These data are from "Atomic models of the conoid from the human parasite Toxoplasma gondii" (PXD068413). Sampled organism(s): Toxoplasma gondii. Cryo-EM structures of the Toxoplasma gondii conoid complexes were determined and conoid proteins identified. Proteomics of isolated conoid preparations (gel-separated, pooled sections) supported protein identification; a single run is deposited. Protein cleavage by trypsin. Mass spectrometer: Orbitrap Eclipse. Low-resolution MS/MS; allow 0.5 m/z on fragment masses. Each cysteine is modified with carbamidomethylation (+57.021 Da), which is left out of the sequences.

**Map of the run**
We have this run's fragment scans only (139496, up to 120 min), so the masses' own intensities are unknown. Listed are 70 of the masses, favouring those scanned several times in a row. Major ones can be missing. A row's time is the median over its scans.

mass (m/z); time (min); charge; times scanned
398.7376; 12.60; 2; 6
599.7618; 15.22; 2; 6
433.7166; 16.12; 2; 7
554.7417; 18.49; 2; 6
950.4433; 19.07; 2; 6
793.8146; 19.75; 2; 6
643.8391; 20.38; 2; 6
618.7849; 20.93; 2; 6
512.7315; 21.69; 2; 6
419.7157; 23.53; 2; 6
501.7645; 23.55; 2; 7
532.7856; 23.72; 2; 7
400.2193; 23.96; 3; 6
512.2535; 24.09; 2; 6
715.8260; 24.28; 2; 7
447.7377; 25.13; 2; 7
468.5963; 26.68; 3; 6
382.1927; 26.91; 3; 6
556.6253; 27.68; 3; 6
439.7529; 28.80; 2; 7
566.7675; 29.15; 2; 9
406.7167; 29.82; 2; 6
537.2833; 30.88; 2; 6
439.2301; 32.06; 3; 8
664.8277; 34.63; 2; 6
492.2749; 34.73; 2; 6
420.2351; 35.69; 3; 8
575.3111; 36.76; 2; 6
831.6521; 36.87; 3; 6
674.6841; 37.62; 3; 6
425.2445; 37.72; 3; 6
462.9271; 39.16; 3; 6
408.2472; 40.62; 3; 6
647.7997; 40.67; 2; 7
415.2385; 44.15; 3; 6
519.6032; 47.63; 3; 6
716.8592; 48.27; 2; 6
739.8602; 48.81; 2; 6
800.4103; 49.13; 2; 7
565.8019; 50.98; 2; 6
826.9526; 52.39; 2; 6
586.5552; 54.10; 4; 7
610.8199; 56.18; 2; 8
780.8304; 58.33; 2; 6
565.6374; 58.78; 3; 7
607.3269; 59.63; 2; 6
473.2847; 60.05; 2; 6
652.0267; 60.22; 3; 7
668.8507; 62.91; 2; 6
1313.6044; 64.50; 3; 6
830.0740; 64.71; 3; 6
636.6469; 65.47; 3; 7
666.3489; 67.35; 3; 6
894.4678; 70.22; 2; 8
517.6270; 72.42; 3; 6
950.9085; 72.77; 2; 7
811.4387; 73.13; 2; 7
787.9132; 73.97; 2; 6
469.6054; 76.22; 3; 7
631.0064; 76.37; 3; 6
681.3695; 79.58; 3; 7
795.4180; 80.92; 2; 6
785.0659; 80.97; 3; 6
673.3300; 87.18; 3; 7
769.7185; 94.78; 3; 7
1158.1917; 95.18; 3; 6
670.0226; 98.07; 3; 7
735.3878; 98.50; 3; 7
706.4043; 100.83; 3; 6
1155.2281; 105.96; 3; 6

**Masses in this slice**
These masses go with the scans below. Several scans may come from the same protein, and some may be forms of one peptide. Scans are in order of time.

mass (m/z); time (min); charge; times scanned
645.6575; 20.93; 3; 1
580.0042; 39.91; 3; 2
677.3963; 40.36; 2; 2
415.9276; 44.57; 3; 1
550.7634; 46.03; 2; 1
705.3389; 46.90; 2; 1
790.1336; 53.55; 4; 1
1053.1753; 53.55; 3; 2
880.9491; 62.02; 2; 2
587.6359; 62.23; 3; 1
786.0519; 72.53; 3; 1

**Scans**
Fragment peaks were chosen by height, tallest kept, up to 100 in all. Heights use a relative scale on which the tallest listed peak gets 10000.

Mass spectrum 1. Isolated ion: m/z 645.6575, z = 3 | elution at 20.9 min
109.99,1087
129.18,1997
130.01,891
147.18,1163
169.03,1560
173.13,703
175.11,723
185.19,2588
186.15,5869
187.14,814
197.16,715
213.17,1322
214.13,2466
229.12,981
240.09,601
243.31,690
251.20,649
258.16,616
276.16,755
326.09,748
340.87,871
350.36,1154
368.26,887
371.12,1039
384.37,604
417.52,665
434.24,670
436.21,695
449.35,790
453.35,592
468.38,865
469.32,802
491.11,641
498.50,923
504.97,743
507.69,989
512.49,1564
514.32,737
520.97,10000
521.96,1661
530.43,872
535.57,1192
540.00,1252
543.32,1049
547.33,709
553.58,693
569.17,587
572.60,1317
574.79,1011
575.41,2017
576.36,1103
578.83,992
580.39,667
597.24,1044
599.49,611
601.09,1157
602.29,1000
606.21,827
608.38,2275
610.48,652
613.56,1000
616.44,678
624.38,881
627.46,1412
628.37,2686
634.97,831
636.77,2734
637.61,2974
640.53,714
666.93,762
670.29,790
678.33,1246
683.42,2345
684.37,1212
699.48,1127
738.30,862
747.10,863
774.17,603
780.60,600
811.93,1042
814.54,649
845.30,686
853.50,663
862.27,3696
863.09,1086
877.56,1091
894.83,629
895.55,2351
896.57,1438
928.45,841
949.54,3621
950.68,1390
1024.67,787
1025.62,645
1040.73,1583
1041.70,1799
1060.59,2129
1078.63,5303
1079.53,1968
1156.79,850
What each peak is: 109.99 Imm-H | 147.18 y1 | 185.19 a2 | 213.17 b2 | 258.16 y2-NH3 | 350.36 y6++ | 371.12 y3-H2O | 498.50 y13+++ | 520.97 y9++ | 543.32 y5 | 580.39 b5 | 597.24 b16+++ | 634.97 y11++ | 678.33 y12++ | 699.48 y6 | 747.10 y13++ | 774.17 b14++ | 780.60 b7 | 814.54 y7 | 862.27 y15++ | 895.55 b8 | 896.57 b8 isotope
ID: LVTEHSIDPEDRPGNQK
Estimated confidence: 99%
From: Transmembrane protein (TGME49_297270, S8GU77)

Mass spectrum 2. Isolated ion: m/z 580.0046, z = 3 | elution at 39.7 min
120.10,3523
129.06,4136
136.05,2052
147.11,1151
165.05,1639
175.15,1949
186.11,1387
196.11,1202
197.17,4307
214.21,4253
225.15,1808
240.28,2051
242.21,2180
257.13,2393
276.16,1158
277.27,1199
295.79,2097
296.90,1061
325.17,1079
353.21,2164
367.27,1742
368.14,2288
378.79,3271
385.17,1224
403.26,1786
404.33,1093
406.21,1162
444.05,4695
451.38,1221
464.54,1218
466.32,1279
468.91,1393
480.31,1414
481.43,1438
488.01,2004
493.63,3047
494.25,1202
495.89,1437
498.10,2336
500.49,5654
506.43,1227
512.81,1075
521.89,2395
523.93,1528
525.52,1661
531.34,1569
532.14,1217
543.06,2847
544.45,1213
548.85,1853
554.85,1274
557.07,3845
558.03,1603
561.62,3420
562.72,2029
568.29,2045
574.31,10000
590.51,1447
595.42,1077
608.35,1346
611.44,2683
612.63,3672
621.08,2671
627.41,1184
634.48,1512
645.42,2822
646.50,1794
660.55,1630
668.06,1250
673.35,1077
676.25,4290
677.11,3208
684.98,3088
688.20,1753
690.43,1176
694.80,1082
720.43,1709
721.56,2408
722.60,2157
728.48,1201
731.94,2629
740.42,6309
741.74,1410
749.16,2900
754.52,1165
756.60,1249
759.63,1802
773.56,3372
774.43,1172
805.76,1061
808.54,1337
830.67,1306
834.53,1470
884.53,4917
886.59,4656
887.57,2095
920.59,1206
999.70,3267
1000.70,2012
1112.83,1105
What each peak is: 175.15 y1 | 214.21 a2 | 225.15 b2-NH3 | 242.21 b2 | 353.21 b3-NH3 | 403.26 y3 | 444.05 y7++ | 480.31 b4-H2O | 500.49 y8++ | 531.34 y4 | 557.07 y9++ | 574.31 parent-H2O+++ | 608.35 b5-H2O | 621.08 y10++ | 627.41 y5-H2O | 645.42 y5 | 684.98 y11++ | 749.16 y12++ | 773.56 y6 | 774.43 y6 isotope | 805.76 y13++ | 886.59 y7 | 887.57 y7 isotope | 999.70 y8 | 1000.70 y8 isotope | 1112.83 y9
ID: QIQQQILLQNKVER
Estimated confidence: 99%
From: Mitochondrial import inner membrane translocase subunit TIM22 (TGME49_225710, A0A125YKI7)

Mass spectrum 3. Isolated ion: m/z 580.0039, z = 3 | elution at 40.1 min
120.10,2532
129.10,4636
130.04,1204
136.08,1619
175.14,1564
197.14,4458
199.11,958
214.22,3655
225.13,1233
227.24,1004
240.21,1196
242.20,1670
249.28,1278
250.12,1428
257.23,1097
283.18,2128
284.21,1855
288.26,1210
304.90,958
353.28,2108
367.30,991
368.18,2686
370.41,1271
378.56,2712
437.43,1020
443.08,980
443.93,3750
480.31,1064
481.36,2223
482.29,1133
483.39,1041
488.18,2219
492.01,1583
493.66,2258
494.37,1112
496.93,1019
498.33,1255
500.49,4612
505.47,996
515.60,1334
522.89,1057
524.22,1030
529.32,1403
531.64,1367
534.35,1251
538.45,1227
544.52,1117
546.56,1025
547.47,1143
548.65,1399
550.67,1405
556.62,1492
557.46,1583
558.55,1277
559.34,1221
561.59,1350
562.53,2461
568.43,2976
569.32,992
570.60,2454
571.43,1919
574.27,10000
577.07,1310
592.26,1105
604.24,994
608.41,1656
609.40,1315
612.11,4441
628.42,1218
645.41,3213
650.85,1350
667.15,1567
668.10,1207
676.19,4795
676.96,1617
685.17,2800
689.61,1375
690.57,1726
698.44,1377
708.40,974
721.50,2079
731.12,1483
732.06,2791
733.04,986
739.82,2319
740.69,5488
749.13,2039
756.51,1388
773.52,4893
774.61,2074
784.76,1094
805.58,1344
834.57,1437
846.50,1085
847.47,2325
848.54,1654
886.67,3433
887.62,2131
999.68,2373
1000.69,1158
The same precursor as scan 2 and at about the same time. Recurring here: scan 2's y6, y7, y7++, y8, y8++, y11++, y12++ and y13++.
What each peak is: 175.14 y1 | 214.22 a2 | 242.20 b2 | 353.28 b3-NH3 | 443.93 y7++ | 480.31 b4-H2O | 481.36 b4-NH3 | 498.33 b4 | 500.49 y8++ | 547.47 b9++ | 574.27 parent-H2O+++ | 608.41 b5-H2O | 612.11 y10-H2O++ | 628.42 y5-NH3 | 645.41 y5 | 685.17 y11++ | 721.50 b6-H2O | 749.13 y12++ | 756.51 y6-NH3 | 773.52 y6 | 774.61 y6 isotope | 805.58 y13++ | 886.67 y7 | 887.62 y7 isotope | 999.68 y8 | 1000.69 y8 isotope
ID: QIQQQILLQNKVER
Estimated confidence: 99%
From: Mitochondrial import inner membrane translocase subunit TIM22 (TGME49_225710, A0A125YKI7)

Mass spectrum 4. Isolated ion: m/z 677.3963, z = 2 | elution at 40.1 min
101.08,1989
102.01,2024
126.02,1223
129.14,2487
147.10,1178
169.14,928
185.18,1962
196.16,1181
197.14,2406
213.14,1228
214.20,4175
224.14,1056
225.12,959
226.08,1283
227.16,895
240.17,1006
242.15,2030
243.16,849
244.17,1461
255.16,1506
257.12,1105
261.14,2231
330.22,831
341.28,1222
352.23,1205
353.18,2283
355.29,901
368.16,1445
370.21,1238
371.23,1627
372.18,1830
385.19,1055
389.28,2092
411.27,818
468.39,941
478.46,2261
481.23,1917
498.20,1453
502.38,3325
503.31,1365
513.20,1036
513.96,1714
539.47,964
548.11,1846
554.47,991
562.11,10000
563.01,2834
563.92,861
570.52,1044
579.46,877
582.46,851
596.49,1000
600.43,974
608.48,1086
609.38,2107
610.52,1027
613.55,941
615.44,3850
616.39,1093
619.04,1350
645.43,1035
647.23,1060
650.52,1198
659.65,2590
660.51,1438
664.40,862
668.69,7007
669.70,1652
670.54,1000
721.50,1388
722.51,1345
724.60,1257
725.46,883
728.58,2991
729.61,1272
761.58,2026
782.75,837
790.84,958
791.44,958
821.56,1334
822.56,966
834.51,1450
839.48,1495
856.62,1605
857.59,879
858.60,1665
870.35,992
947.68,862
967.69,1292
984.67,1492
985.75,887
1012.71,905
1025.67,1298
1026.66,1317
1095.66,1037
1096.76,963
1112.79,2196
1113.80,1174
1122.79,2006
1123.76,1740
Compared with scan 3, this peptide measures about 384.21 Da lighter. Shared peaks include that scan's b2 and b4. Moved by the same mass: scan 3's y5 to 261.14 (y2 here), y6 to 389.28 (y3 here), y7 to 502.38 (y4 here), y8 to 615.44 (y5 here).
What each peak is: 101.08 a1 | 129.14 y1-H2O | 147.10 y1 | 214.20 a2 | 224.14 b2-H2O | 242.15 b2 | 261.14 y2 | 352.23 b3-H2O | 353.18 b3-NH3 | 370.21 b3 | 371.23 y3-H2O | 389.28 y3 | 481.23 b4-NH3 | 498.20 b4 | 502.38 y4 | 503.31 y4 isotope | 609.38 b5-NH3 | 610.52 b5-NH3 isotope | 615.44 y5 | 616.39 y5 isotope | 668.69 parent-H2O++ | 721.50 b6-H2O | 728.58 y6 | 729.61 y6 isotope | 834.51 b7-H2O | 856.62 y7 | 857.59 y7 isotope | 947.68 b8-H2O | 984.67 y8 | 985.75 y8 isotope | 1112.79 y9 | 1113.80 y9 isotope
ID: QIQQQILLQNK
Estimated confidence: 99%
From: Mitochondrial import inner membrane translocase subunit TIM22 (TGME49_225710, A0A125YKI7)

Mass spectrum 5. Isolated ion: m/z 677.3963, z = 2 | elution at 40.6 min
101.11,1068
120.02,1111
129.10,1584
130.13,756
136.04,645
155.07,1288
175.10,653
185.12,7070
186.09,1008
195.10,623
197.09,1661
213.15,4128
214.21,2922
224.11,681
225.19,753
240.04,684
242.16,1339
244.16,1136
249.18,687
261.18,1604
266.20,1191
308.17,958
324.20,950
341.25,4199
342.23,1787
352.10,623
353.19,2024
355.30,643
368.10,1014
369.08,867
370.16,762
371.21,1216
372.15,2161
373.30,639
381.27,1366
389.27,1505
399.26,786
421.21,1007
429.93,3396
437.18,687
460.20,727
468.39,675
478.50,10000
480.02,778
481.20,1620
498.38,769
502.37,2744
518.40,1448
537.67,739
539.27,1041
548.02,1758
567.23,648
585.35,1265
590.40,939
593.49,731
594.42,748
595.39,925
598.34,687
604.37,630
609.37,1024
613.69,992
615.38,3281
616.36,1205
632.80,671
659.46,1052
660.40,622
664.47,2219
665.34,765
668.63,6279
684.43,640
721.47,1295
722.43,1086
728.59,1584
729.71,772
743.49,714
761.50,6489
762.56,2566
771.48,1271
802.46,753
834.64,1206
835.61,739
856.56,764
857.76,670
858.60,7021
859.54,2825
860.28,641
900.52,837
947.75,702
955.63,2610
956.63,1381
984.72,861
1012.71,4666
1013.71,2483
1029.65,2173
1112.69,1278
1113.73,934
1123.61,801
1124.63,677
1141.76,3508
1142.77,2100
The same precursor as scan 4 and at about the same time. Recurring here: scan 4's y2, y3, y4, y5, y6, y7, y8 and y9.
What each peak is: 101.11 a1 | 129.10 y1-H2O | 224.11 b2-H2O | 225.19 b2-NH3 | 242.16 b2 | 244.16 y2-NH3 | 261.18 y2 | 308.17 y5++ | 352.10 b3-H2O | 353.19 b3-NH3 | 371.21 y3-H2O | 372.15 y3-NH3 | 373.30 y3-NH3 isotope | 389.27 y3 | 481.20 b4-NH3 | 498.38 b4 | 502.37 y4 | 609.37 b5-NH3 | 615.38 y5 | 616.36 y5 isotope | 668.63 parent-H2O++ | 721.47 b6-H2O | 728.59 y6 | 729.71 y6 isotope | 856.56 y7 | 947.75 b8-H2O | 984.72 y8 | 1112.69 y9 | 1113.73 y9 isotope
ID: QIQQQILLQNK
Estimated confidence: 99%
From: Mitochondrial import inner membrane translocase subunit TIM22 (TGME49_225710, A0A125YKI7)

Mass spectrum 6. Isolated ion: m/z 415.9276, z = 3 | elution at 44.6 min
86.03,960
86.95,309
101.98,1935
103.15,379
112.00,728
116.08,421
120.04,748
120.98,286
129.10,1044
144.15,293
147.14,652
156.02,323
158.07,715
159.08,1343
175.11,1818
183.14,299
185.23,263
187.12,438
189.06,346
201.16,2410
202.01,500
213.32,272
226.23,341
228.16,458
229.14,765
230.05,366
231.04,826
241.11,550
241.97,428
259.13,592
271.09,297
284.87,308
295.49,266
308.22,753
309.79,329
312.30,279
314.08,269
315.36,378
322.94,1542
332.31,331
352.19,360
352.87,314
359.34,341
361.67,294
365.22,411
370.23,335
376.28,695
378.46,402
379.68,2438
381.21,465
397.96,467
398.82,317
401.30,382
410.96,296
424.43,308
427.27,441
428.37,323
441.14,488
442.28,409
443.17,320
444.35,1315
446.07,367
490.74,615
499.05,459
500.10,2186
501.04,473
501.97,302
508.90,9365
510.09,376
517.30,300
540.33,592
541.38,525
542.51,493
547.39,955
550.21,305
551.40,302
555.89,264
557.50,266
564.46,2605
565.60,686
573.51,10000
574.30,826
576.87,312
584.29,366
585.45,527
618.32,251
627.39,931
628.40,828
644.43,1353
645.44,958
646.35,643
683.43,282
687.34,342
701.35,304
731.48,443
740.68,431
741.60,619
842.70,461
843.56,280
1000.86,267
What each peak is: no ion series assigned
ID: unassigned

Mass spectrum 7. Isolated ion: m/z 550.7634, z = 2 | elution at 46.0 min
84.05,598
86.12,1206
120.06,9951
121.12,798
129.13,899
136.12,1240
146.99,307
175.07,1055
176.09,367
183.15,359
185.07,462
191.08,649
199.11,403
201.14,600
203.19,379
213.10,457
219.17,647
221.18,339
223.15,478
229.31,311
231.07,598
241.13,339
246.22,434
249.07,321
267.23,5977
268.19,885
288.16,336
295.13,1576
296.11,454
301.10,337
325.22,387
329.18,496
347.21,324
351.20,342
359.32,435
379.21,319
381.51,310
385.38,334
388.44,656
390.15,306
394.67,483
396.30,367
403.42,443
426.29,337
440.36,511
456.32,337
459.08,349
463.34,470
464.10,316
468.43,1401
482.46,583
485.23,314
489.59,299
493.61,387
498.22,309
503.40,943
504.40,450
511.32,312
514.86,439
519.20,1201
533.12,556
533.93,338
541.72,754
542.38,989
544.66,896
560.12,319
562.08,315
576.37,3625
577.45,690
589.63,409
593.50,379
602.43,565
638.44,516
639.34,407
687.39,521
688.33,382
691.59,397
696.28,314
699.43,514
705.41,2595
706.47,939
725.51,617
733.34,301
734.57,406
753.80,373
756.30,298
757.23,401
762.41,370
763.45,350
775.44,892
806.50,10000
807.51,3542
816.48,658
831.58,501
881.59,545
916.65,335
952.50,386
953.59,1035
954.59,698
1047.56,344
What each peak is: 86.12 Imm-L/I | 175.07 y1 | 246.22 y2 | 267.23 a2 | 295.13 b2 | 359.32 y3 | 396.30 b3 | 468.43 y8-H2O++ | 519.20 y4 | 576.37 y5 | 577.45 y5 isotope | 687.39 y6-H2O | 705.41 y6 | 706.47 y6 isotope | 806.50 y7 | 807.51 y7 isotope | 953.59 y8 | 954.59 y8 isotope
ID: FFTEGCLAR
Estimated confidence: 99%
From: Mitochondrial import inner membrane translocase subunit TIM22 (TGME49_225710, A0A125YKI7)

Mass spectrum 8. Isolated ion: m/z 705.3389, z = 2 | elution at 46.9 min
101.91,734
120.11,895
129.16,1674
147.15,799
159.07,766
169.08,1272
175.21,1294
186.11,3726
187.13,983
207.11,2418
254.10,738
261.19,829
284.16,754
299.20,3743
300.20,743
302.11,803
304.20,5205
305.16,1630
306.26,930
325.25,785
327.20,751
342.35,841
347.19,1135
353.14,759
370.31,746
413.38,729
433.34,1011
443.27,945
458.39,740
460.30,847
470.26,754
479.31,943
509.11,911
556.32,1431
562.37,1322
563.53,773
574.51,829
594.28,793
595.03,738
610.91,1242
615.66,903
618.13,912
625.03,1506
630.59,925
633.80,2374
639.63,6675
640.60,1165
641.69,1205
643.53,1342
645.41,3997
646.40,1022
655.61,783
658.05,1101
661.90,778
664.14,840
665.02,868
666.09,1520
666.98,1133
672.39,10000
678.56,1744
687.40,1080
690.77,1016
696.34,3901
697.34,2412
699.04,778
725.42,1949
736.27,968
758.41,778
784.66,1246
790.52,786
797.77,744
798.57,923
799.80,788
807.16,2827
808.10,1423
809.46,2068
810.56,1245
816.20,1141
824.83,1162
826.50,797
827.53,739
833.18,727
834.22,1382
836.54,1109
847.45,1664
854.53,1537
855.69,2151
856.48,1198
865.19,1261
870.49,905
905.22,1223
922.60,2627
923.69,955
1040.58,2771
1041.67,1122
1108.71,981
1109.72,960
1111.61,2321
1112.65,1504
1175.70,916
What each peak is: 129.16 y1-H2O | 147.15 y1 | 159.07 Imm-W | 169.08 b2-NH3 | 186.11 b2 | 261.19 y2 | 299.20 b3 | 342.35 a4 | 353.14 b4-NH3 | 370.31 b4 | 433.34 y4 | 556.32 b5 | 562.37 y5 | 696.34 parent-H2O++ | 725.42 y6 | 854.53 y7 | 1040.58 y8 | 1041.67 y8 isotope | 1111.61 y9 | 1112.65 y9 isotope
ID: ANLAWEYETANK
Estimated confidence: 99%
From: Transmembrane protein (TGME49_297270, S8GU77)

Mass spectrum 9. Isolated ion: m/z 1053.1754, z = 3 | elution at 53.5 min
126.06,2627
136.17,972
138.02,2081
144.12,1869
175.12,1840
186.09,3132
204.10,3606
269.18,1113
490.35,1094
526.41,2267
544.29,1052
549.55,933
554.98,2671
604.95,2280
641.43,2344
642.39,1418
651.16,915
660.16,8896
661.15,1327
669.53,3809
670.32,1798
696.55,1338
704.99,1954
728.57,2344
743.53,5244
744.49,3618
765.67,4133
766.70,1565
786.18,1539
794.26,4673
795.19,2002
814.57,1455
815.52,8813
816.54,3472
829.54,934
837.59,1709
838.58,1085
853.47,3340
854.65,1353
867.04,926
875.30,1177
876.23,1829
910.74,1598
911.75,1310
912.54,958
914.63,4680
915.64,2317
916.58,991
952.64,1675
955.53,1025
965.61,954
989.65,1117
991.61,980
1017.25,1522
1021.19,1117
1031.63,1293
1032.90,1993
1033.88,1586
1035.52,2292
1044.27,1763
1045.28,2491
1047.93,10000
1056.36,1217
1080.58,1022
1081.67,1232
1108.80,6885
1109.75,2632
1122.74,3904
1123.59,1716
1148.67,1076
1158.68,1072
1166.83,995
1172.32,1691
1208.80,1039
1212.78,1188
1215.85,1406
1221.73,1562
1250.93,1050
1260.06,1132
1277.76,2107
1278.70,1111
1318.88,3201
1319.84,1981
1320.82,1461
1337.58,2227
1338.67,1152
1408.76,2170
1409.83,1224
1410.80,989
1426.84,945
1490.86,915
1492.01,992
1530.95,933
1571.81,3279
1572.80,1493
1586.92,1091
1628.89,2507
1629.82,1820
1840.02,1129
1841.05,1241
What each peak is: 136.17 Imm-Y | 175.12 y1 | 526.41 y4-H2O or y9++ | 554.98 y10++ | 604.95 b9++ | 641.43 y5 | 660.16 y12++ | 669.53 b10++ | 704.99 b11++ | 728.57 y6 | 765.67 y14++ | 794.26 y15++ | 815.52 y7 | 816.54 y7 isotope | 837.59 b6 | 838.58 b6 isotope | 914.63 y8 | 915.64 y8 isotope | 1045.28 b18-H2O++ | 1080.58 b8 | 1108.80 y10 | 1109.75 y10 isotope | 1122.74 b19++ | 1172.32 b20++ | 1208.80 b9 | 1215.85 b21++ | 1221.73 y11 | 1318.88 y12 | 1319.84 y12 isotope | 1337.58 b10 | 1338.67 b10 isotope | 1408.76 b11 | 1409.83 b11 isotope | 1426.84 b25-H2O++ | 1571.81 b12 | 1572.80 b12 isotope | 1586.92 y15 | 1628.89 b13 | 1629.82 b13 isotope | 1840.02 b15 | 1841.05 b15 isotope
ID: RPYQYENEQEAYGPNPLGHVSSPQQIR
Estimated confidence: 99%
From: Transmembrane protein (TGME49_297270, S8GU77)

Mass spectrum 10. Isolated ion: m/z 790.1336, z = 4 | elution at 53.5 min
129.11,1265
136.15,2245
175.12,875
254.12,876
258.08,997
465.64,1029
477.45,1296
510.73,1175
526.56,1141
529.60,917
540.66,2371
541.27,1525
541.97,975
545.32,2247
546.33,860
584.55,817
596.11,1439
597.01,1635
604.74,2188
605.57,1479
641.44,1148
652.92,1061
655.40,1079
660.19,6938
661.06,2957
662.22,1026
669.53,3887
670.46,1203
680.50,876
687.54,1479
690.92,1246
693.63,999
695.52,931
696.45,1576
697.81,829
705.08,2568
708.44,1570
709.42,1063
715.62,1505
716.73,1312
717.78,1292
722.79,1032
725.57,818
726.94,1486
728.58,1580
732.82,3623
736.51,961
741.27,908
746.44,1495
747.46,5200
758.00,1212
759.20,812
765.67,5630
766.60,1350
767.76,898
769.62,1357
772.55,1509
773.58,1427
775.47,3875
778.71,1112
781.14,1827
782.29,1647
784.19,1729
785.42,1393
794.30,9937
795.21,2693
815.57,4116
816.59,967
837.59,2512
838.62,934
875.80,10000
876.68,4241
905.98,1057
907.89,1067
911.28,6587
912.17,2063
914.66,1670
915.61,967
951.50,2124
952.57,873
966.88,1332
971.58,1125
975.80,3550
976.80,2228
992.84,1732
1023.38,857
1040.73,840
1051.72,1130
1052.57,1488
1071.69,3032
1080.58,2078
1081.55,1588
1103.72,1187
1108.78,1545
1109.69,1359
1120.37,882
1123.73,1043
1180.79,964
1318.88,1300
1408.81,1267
The same neutral mass as scan 9, in a different charge state and at about the same time. Shared peaks include scan 9's y6, y7, y8, y10, y12, y12++, y14++ and y15++.
What each peak is: 136.15 Imm-Y | 175.12 y1 | 526.56 y9++ | 545.32 b4 | 546.33 b4 isotope | 641.44 y5 | 660.19 y12++ | 669.53 b10++ | 705.08 b11++ | 708.44 b5 | 728.58 y6 | 765.67 y14++ | 794.30 y15++ | 815.57 y7 | 816.59 y7 isotope | 875.80 y16++ | 911.28 y17++ | 914.66 y8 | 915.61 y8 isotope | 951.50 b7 | 952.57 b7 isotope | 975.80 y18++ | 1051.72 y9 | 1052.57 a8 | 1080.58 b8 | 1081.55 b8 isotope | 1108.78 y10 | 1109.69 y10 isotope | 1318.88 y12
ID: RPYQYENEQEAYGPNPLGHVSSPQQIR
Estimated confidence: 99%
From: Transmembrane protein (TGME49_297270, S8GU77)

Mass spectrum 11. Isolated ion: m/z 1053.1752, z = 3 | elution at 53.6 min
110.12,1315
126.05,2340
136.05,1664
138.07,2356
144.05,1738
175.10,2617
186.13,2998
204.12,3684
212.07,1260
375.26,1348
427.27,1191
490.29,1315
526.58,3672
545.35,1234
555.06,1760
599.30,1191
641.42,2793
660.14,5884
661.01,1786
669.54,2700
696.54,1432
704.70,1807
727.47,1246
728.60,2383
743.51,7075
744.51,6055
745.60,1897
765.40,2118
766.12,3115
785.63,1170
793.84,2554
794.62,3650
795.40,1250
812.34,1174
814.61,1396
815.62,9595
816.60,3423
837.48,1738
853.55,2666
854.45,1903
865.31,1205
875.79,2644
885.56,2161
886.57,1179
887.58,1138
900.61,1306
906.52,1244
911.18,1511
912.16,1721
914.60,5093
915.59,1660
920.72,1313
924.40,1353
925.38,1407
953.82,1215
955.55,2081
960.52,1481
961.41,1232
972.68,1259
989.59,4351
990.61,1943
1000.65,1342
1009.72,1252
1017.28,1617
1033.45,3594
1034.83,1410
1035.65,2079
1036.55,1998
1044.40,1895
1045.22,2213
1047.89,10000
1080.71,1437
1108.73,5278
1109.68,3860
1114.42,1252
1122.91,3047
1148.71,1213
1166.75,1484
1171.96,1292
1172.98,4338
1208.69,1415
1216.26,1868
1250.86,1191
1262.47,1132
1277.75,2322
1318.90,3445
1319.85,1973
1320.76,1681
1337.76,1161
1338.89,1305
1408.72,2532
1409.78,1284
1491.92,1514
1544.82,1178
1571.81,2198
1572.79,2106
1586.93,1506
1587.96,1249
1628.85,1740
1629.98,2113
The same precursor as scan 9 and at about the same time. The peaks in common include that scan's y7, y8, y10, y10++, y12, y12++, y14++ and y15.
What each peak is: 110.12 Imm-H | 136.05 Imm-Y | 175.10 y1 | 526.58 y9++ or y4-H2O | 545.35 b4 | 555.06 y10++ | 641.42 y5 | 660.14 y12++ | 669.54 b10++ | 728.60 y6 | 765.40 y14++ | 815.62 y7 | 816.60 y7 isotope | 837.48 b6 | 875.79 y16++ | 911.18 y17++ | 914.60 y8 | 915.59 y8 isotope | 920.72 b15++ | 1045.22 b18-H2O++ | 1080.71 b8 | 1108.73 y10 | 1109.68 y10 isotope | 1122.91 b19++ | 1208.69 b9 | 1318.90 y12 | 1319.85 y12 isotope | 1337.76 b10 | 1408.72 b11 | 1409.78 b11 isotope | 1571.81 b12 | 1572.79 b12 isotope | 1586.93 y15 | 1587.96 y15 isotope | 1628.85 b13 | 1629.98 b13 isotope
ID: RPYQYENEQEAYGPNPLGHVSSPQQIR
Estimated confidence: 99%
From: Transmembrane protein (TGME49_297270, S8GU77)

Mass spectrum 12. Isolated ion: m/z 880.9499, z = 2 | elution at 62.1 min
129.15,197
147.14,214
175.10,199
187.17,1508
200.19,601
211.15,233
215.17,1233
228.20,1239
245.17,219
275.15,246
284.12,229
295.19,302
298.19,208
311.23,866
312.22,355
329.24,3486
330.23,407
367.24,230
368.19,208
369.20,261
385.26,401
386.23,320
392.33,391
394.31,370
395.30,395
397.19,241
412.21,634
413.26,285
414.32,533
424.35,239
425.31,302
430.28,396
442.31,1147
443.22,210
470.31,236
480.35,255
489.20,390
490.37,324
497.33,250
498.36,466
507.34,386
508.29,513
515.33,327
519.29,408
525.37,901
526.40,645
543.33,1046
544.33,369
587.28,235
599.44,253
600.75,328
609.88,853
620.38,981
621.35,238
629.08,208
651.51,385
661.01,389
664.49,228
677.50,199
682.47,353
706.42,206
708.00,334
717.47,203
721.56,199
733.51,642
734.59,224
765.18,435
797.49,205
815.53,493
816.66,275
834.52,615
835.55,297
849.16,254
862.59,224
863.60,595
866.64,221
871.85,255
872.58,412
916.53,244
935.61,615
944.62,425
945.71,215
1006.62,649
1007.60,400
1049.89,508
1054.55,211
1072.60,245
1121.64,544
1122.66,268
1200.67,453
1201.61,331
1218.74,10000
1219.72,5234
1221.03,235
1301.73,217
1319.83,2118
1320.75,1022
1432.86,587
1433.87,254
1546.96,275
What each peak is: 129.15 y1-H2O | 147.14 y1 | 187.17 a2 | 215.17 b2 | 311.23 b3-H2O | 329.24 b3 | 414.32 a4 | 424.35 b4-H2O | 425.31 b4-NH3 | 442.31 b4 | 443.22 b4 isotope | 515.33 a5 | 519.29 y4 | 525.37 b5-H2O | 543.33 b5 | 544.33 b5 isotope | 609.88 y11++ | 620.38 y5 | 621.35 y5 isotope | 733.51 y6 | 734.59 y6 isotope | 834.52 y7 | 835.55 y7 isotope | 935.61 y8 | 1006.62 y9 | 1007.60 y9 isotope | 1121.64 y10 | 1122.66 y10 isotope | 1200.67 y11-H2O | 1218.74 y11 | 1219.72 y11 isotope | 1301.73 y12-H2O | 1319.83 y12 | 1320.75 y12 isotope | 1432.86 y13 | 1433.87 y13 isotope | 1546.96 y14
ID: TLNLTPDATTLTDEQK
Estimated confidence: 99%
From: Mitochondrial import inner membrane translocase subunit TIM22 (TGME49_225710, A0A125YKI7)

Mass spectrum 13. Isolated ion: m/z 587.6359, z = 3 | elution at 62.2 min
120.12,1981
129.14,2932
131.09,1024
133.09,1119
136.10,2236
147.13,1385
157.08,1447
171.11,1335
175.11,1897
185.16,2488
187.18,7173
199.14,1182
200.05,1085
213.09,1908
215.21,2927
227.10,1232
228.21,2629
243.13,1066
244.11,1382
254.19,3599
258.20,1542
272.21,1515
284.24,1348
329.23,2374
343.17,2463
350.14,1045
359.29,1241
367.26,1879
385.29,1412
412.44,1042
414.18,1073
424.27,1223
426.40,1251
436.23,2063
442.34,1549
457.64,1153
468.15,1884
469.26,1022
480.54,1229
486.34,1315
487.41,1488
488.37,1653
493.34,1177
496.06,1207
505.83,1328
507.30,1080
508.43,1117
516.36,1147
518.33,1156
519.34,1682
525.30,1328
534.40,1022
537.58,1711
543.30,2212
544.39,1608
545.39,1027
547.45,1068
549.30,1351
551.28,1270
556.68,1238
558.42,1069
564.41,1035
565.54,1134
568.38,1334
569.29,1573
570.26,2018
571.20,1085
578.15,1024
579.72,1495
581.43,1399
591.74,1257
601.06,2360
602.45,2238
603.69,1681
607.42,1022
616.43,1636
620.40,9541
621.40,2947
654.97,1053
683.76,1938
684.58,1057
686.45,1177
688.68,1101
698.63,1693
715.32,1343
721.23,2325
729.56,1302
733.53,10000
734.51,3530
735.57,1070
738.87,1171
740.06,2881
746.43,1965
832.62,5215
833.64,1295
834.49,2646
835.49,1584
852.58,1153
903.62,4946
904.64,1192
The same neutral mass as scan 12, in a different charge state and at about the same time. Shared peaks include that scan's b3, b4, b5, y1, y4, y5, y6 and y7.
What each peak is: 147.13 y1 | 187.18 a2 | 215.21 b2 | 258.20 y2-NH3 | 329.23 b3 | 424.27 b4-H2O | 442.34 b4 | 519.34 y4 | 543.30 b5 | 620.40 y5 | 621.40 y5 isotope | 733.53 y6 | 734.51 y6 isotope | 834.49 y7 | 835.49 y7 isotope
ID: TLNLTPDATTLTDEQK
Estimated confidence: 99%
From: Mitochondrial import inner membrane translocase subunit TIM22 (TGME49_225710, A0A125YKI7)

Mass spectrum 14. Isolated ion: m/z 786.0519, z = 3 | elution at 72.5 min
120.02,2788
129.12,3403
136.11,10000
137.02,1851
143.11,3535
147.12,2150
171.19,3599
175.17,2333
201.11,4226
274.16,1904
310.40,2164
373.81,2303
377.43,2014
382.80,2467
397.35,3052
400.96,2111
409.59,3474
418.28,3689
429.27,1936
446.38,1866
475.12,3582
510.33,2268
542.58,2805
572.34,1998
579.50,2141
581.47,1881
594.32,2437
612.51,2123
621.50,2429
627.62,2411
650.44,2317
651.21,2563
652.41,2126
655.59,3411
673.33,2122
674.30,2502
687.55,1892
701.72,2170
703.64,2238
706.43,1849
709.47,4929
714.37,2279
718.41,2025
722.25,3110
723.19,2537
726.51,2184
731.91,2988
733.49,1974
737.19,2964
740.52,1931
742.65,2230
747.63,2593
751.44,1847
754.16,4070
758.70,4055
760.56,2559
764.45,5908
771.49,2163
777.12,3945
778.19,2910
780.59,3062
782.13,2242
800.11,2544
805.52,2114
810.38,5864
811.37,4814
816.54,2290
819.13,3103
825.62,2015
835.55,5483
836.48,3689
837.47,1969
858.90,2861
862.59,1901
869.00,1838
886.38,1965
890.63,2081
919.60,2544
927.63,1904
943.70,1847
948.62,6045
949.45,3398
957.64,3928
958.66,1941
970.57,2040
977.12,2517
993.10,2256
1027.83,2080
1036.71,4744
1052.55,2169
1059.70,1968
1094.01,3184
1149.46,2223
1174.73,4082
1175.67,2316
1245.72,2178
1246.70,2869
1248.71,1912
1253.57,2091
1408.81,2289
What each peak is: 120.02 Imm-F | 129.12 y1-H2O | 136.11 Imm-Y | 143.11 a2 | 147.12 y1 | 171.19 b2 | 310.40 y2 | 382.80 b7++ | 397.35 y3 | 418.28 b8++ | 475.12 b9++ | 510.33 y4 | 581.47 y5 | 650.44 b6 | 652.41 y6 | 709.47 y7 | 764.45 b7 | 810.38 y8 | 835.55 b8 | 836.48 b8 isotope | 948.62 b9 | 949.45 b9 isotope | 957.64 y9 | 958.66 y9 isotope | 1094.01 y20++ | 1174.73 y11 | 1175.67 y11 isotope | 1245.72 y12 | 1408.81 y13
ID: AVHDINNAIYAGCFTGAALSYK
Estimated confidence: 99%
From: Mitochondrial import inner membrane translocase subunit TIM22 (TGME49_225710, A0A125YKI7)

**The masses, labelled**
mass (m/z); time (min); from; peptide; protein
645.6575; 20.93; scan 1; LVTEHSIDPEDRPGNQK; Transmembrane protein (S8GU77)
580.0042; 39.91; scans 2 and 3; QIQQQILLQNKVER; Mitochondrial import inner membrane translocase subunit TIM22 (A0A125YKI7)
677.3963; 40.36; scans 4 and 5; QIQQQILLQNK; Mitochondrial import inner membrane translocase subunit TIM22 (A0A125YKI7)
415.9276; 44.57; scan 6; unknown; -
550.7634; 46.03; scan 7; FFTEGCLAR; Mitochondrial import inner membrane translocase subunit TIM22 (A0A125YKI7)
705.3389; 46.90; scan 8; ANLAWEYETANK; Transmembrane protein (S8GU77)
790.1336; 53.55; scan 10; RPYQYENEQEAYGPNPLGHVSSPQQIR; Transmembrane protein (S8GU77)
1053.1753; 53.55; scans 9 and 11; RPYQYENEQEAYGPNPLGHVSSPQQIR; Transmembrane protein (S8GU77)
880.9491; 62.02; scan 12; TLNLTPDATTLTDEQK; Mitochondrial import inner membrane translocase subunit TIM22 (A0A125YKI7)
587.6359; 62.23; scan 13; TLNLTPDATTLTDEQK; Mitochondrial import inner membrane translocase subunit TIM22 (A0A125YKI7)
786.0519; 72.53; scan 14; AVHDINNAIYAGCFTGAALSYK; Mitochondrial import inner membrane translocase subunit TIM22 (A0A125YKI7)

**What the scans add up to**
- Scans 1, 8, 9, 10 and 11: 3 peptides of Transmembrane protein (TGME49_297270, S8GU77). These scans cover residues 311-322, 430-446 and 465-491 of its 491 residues.
- Scans 2, 3, 4, 5, 7, 12, 13 and 14: 5 peptides of Mitochondrial import inner membrane translocase subunit TIM22 (TGME49_225710, A0A125YKI7). These scans cover residues 65-103 and 177-198 of its 229 residues.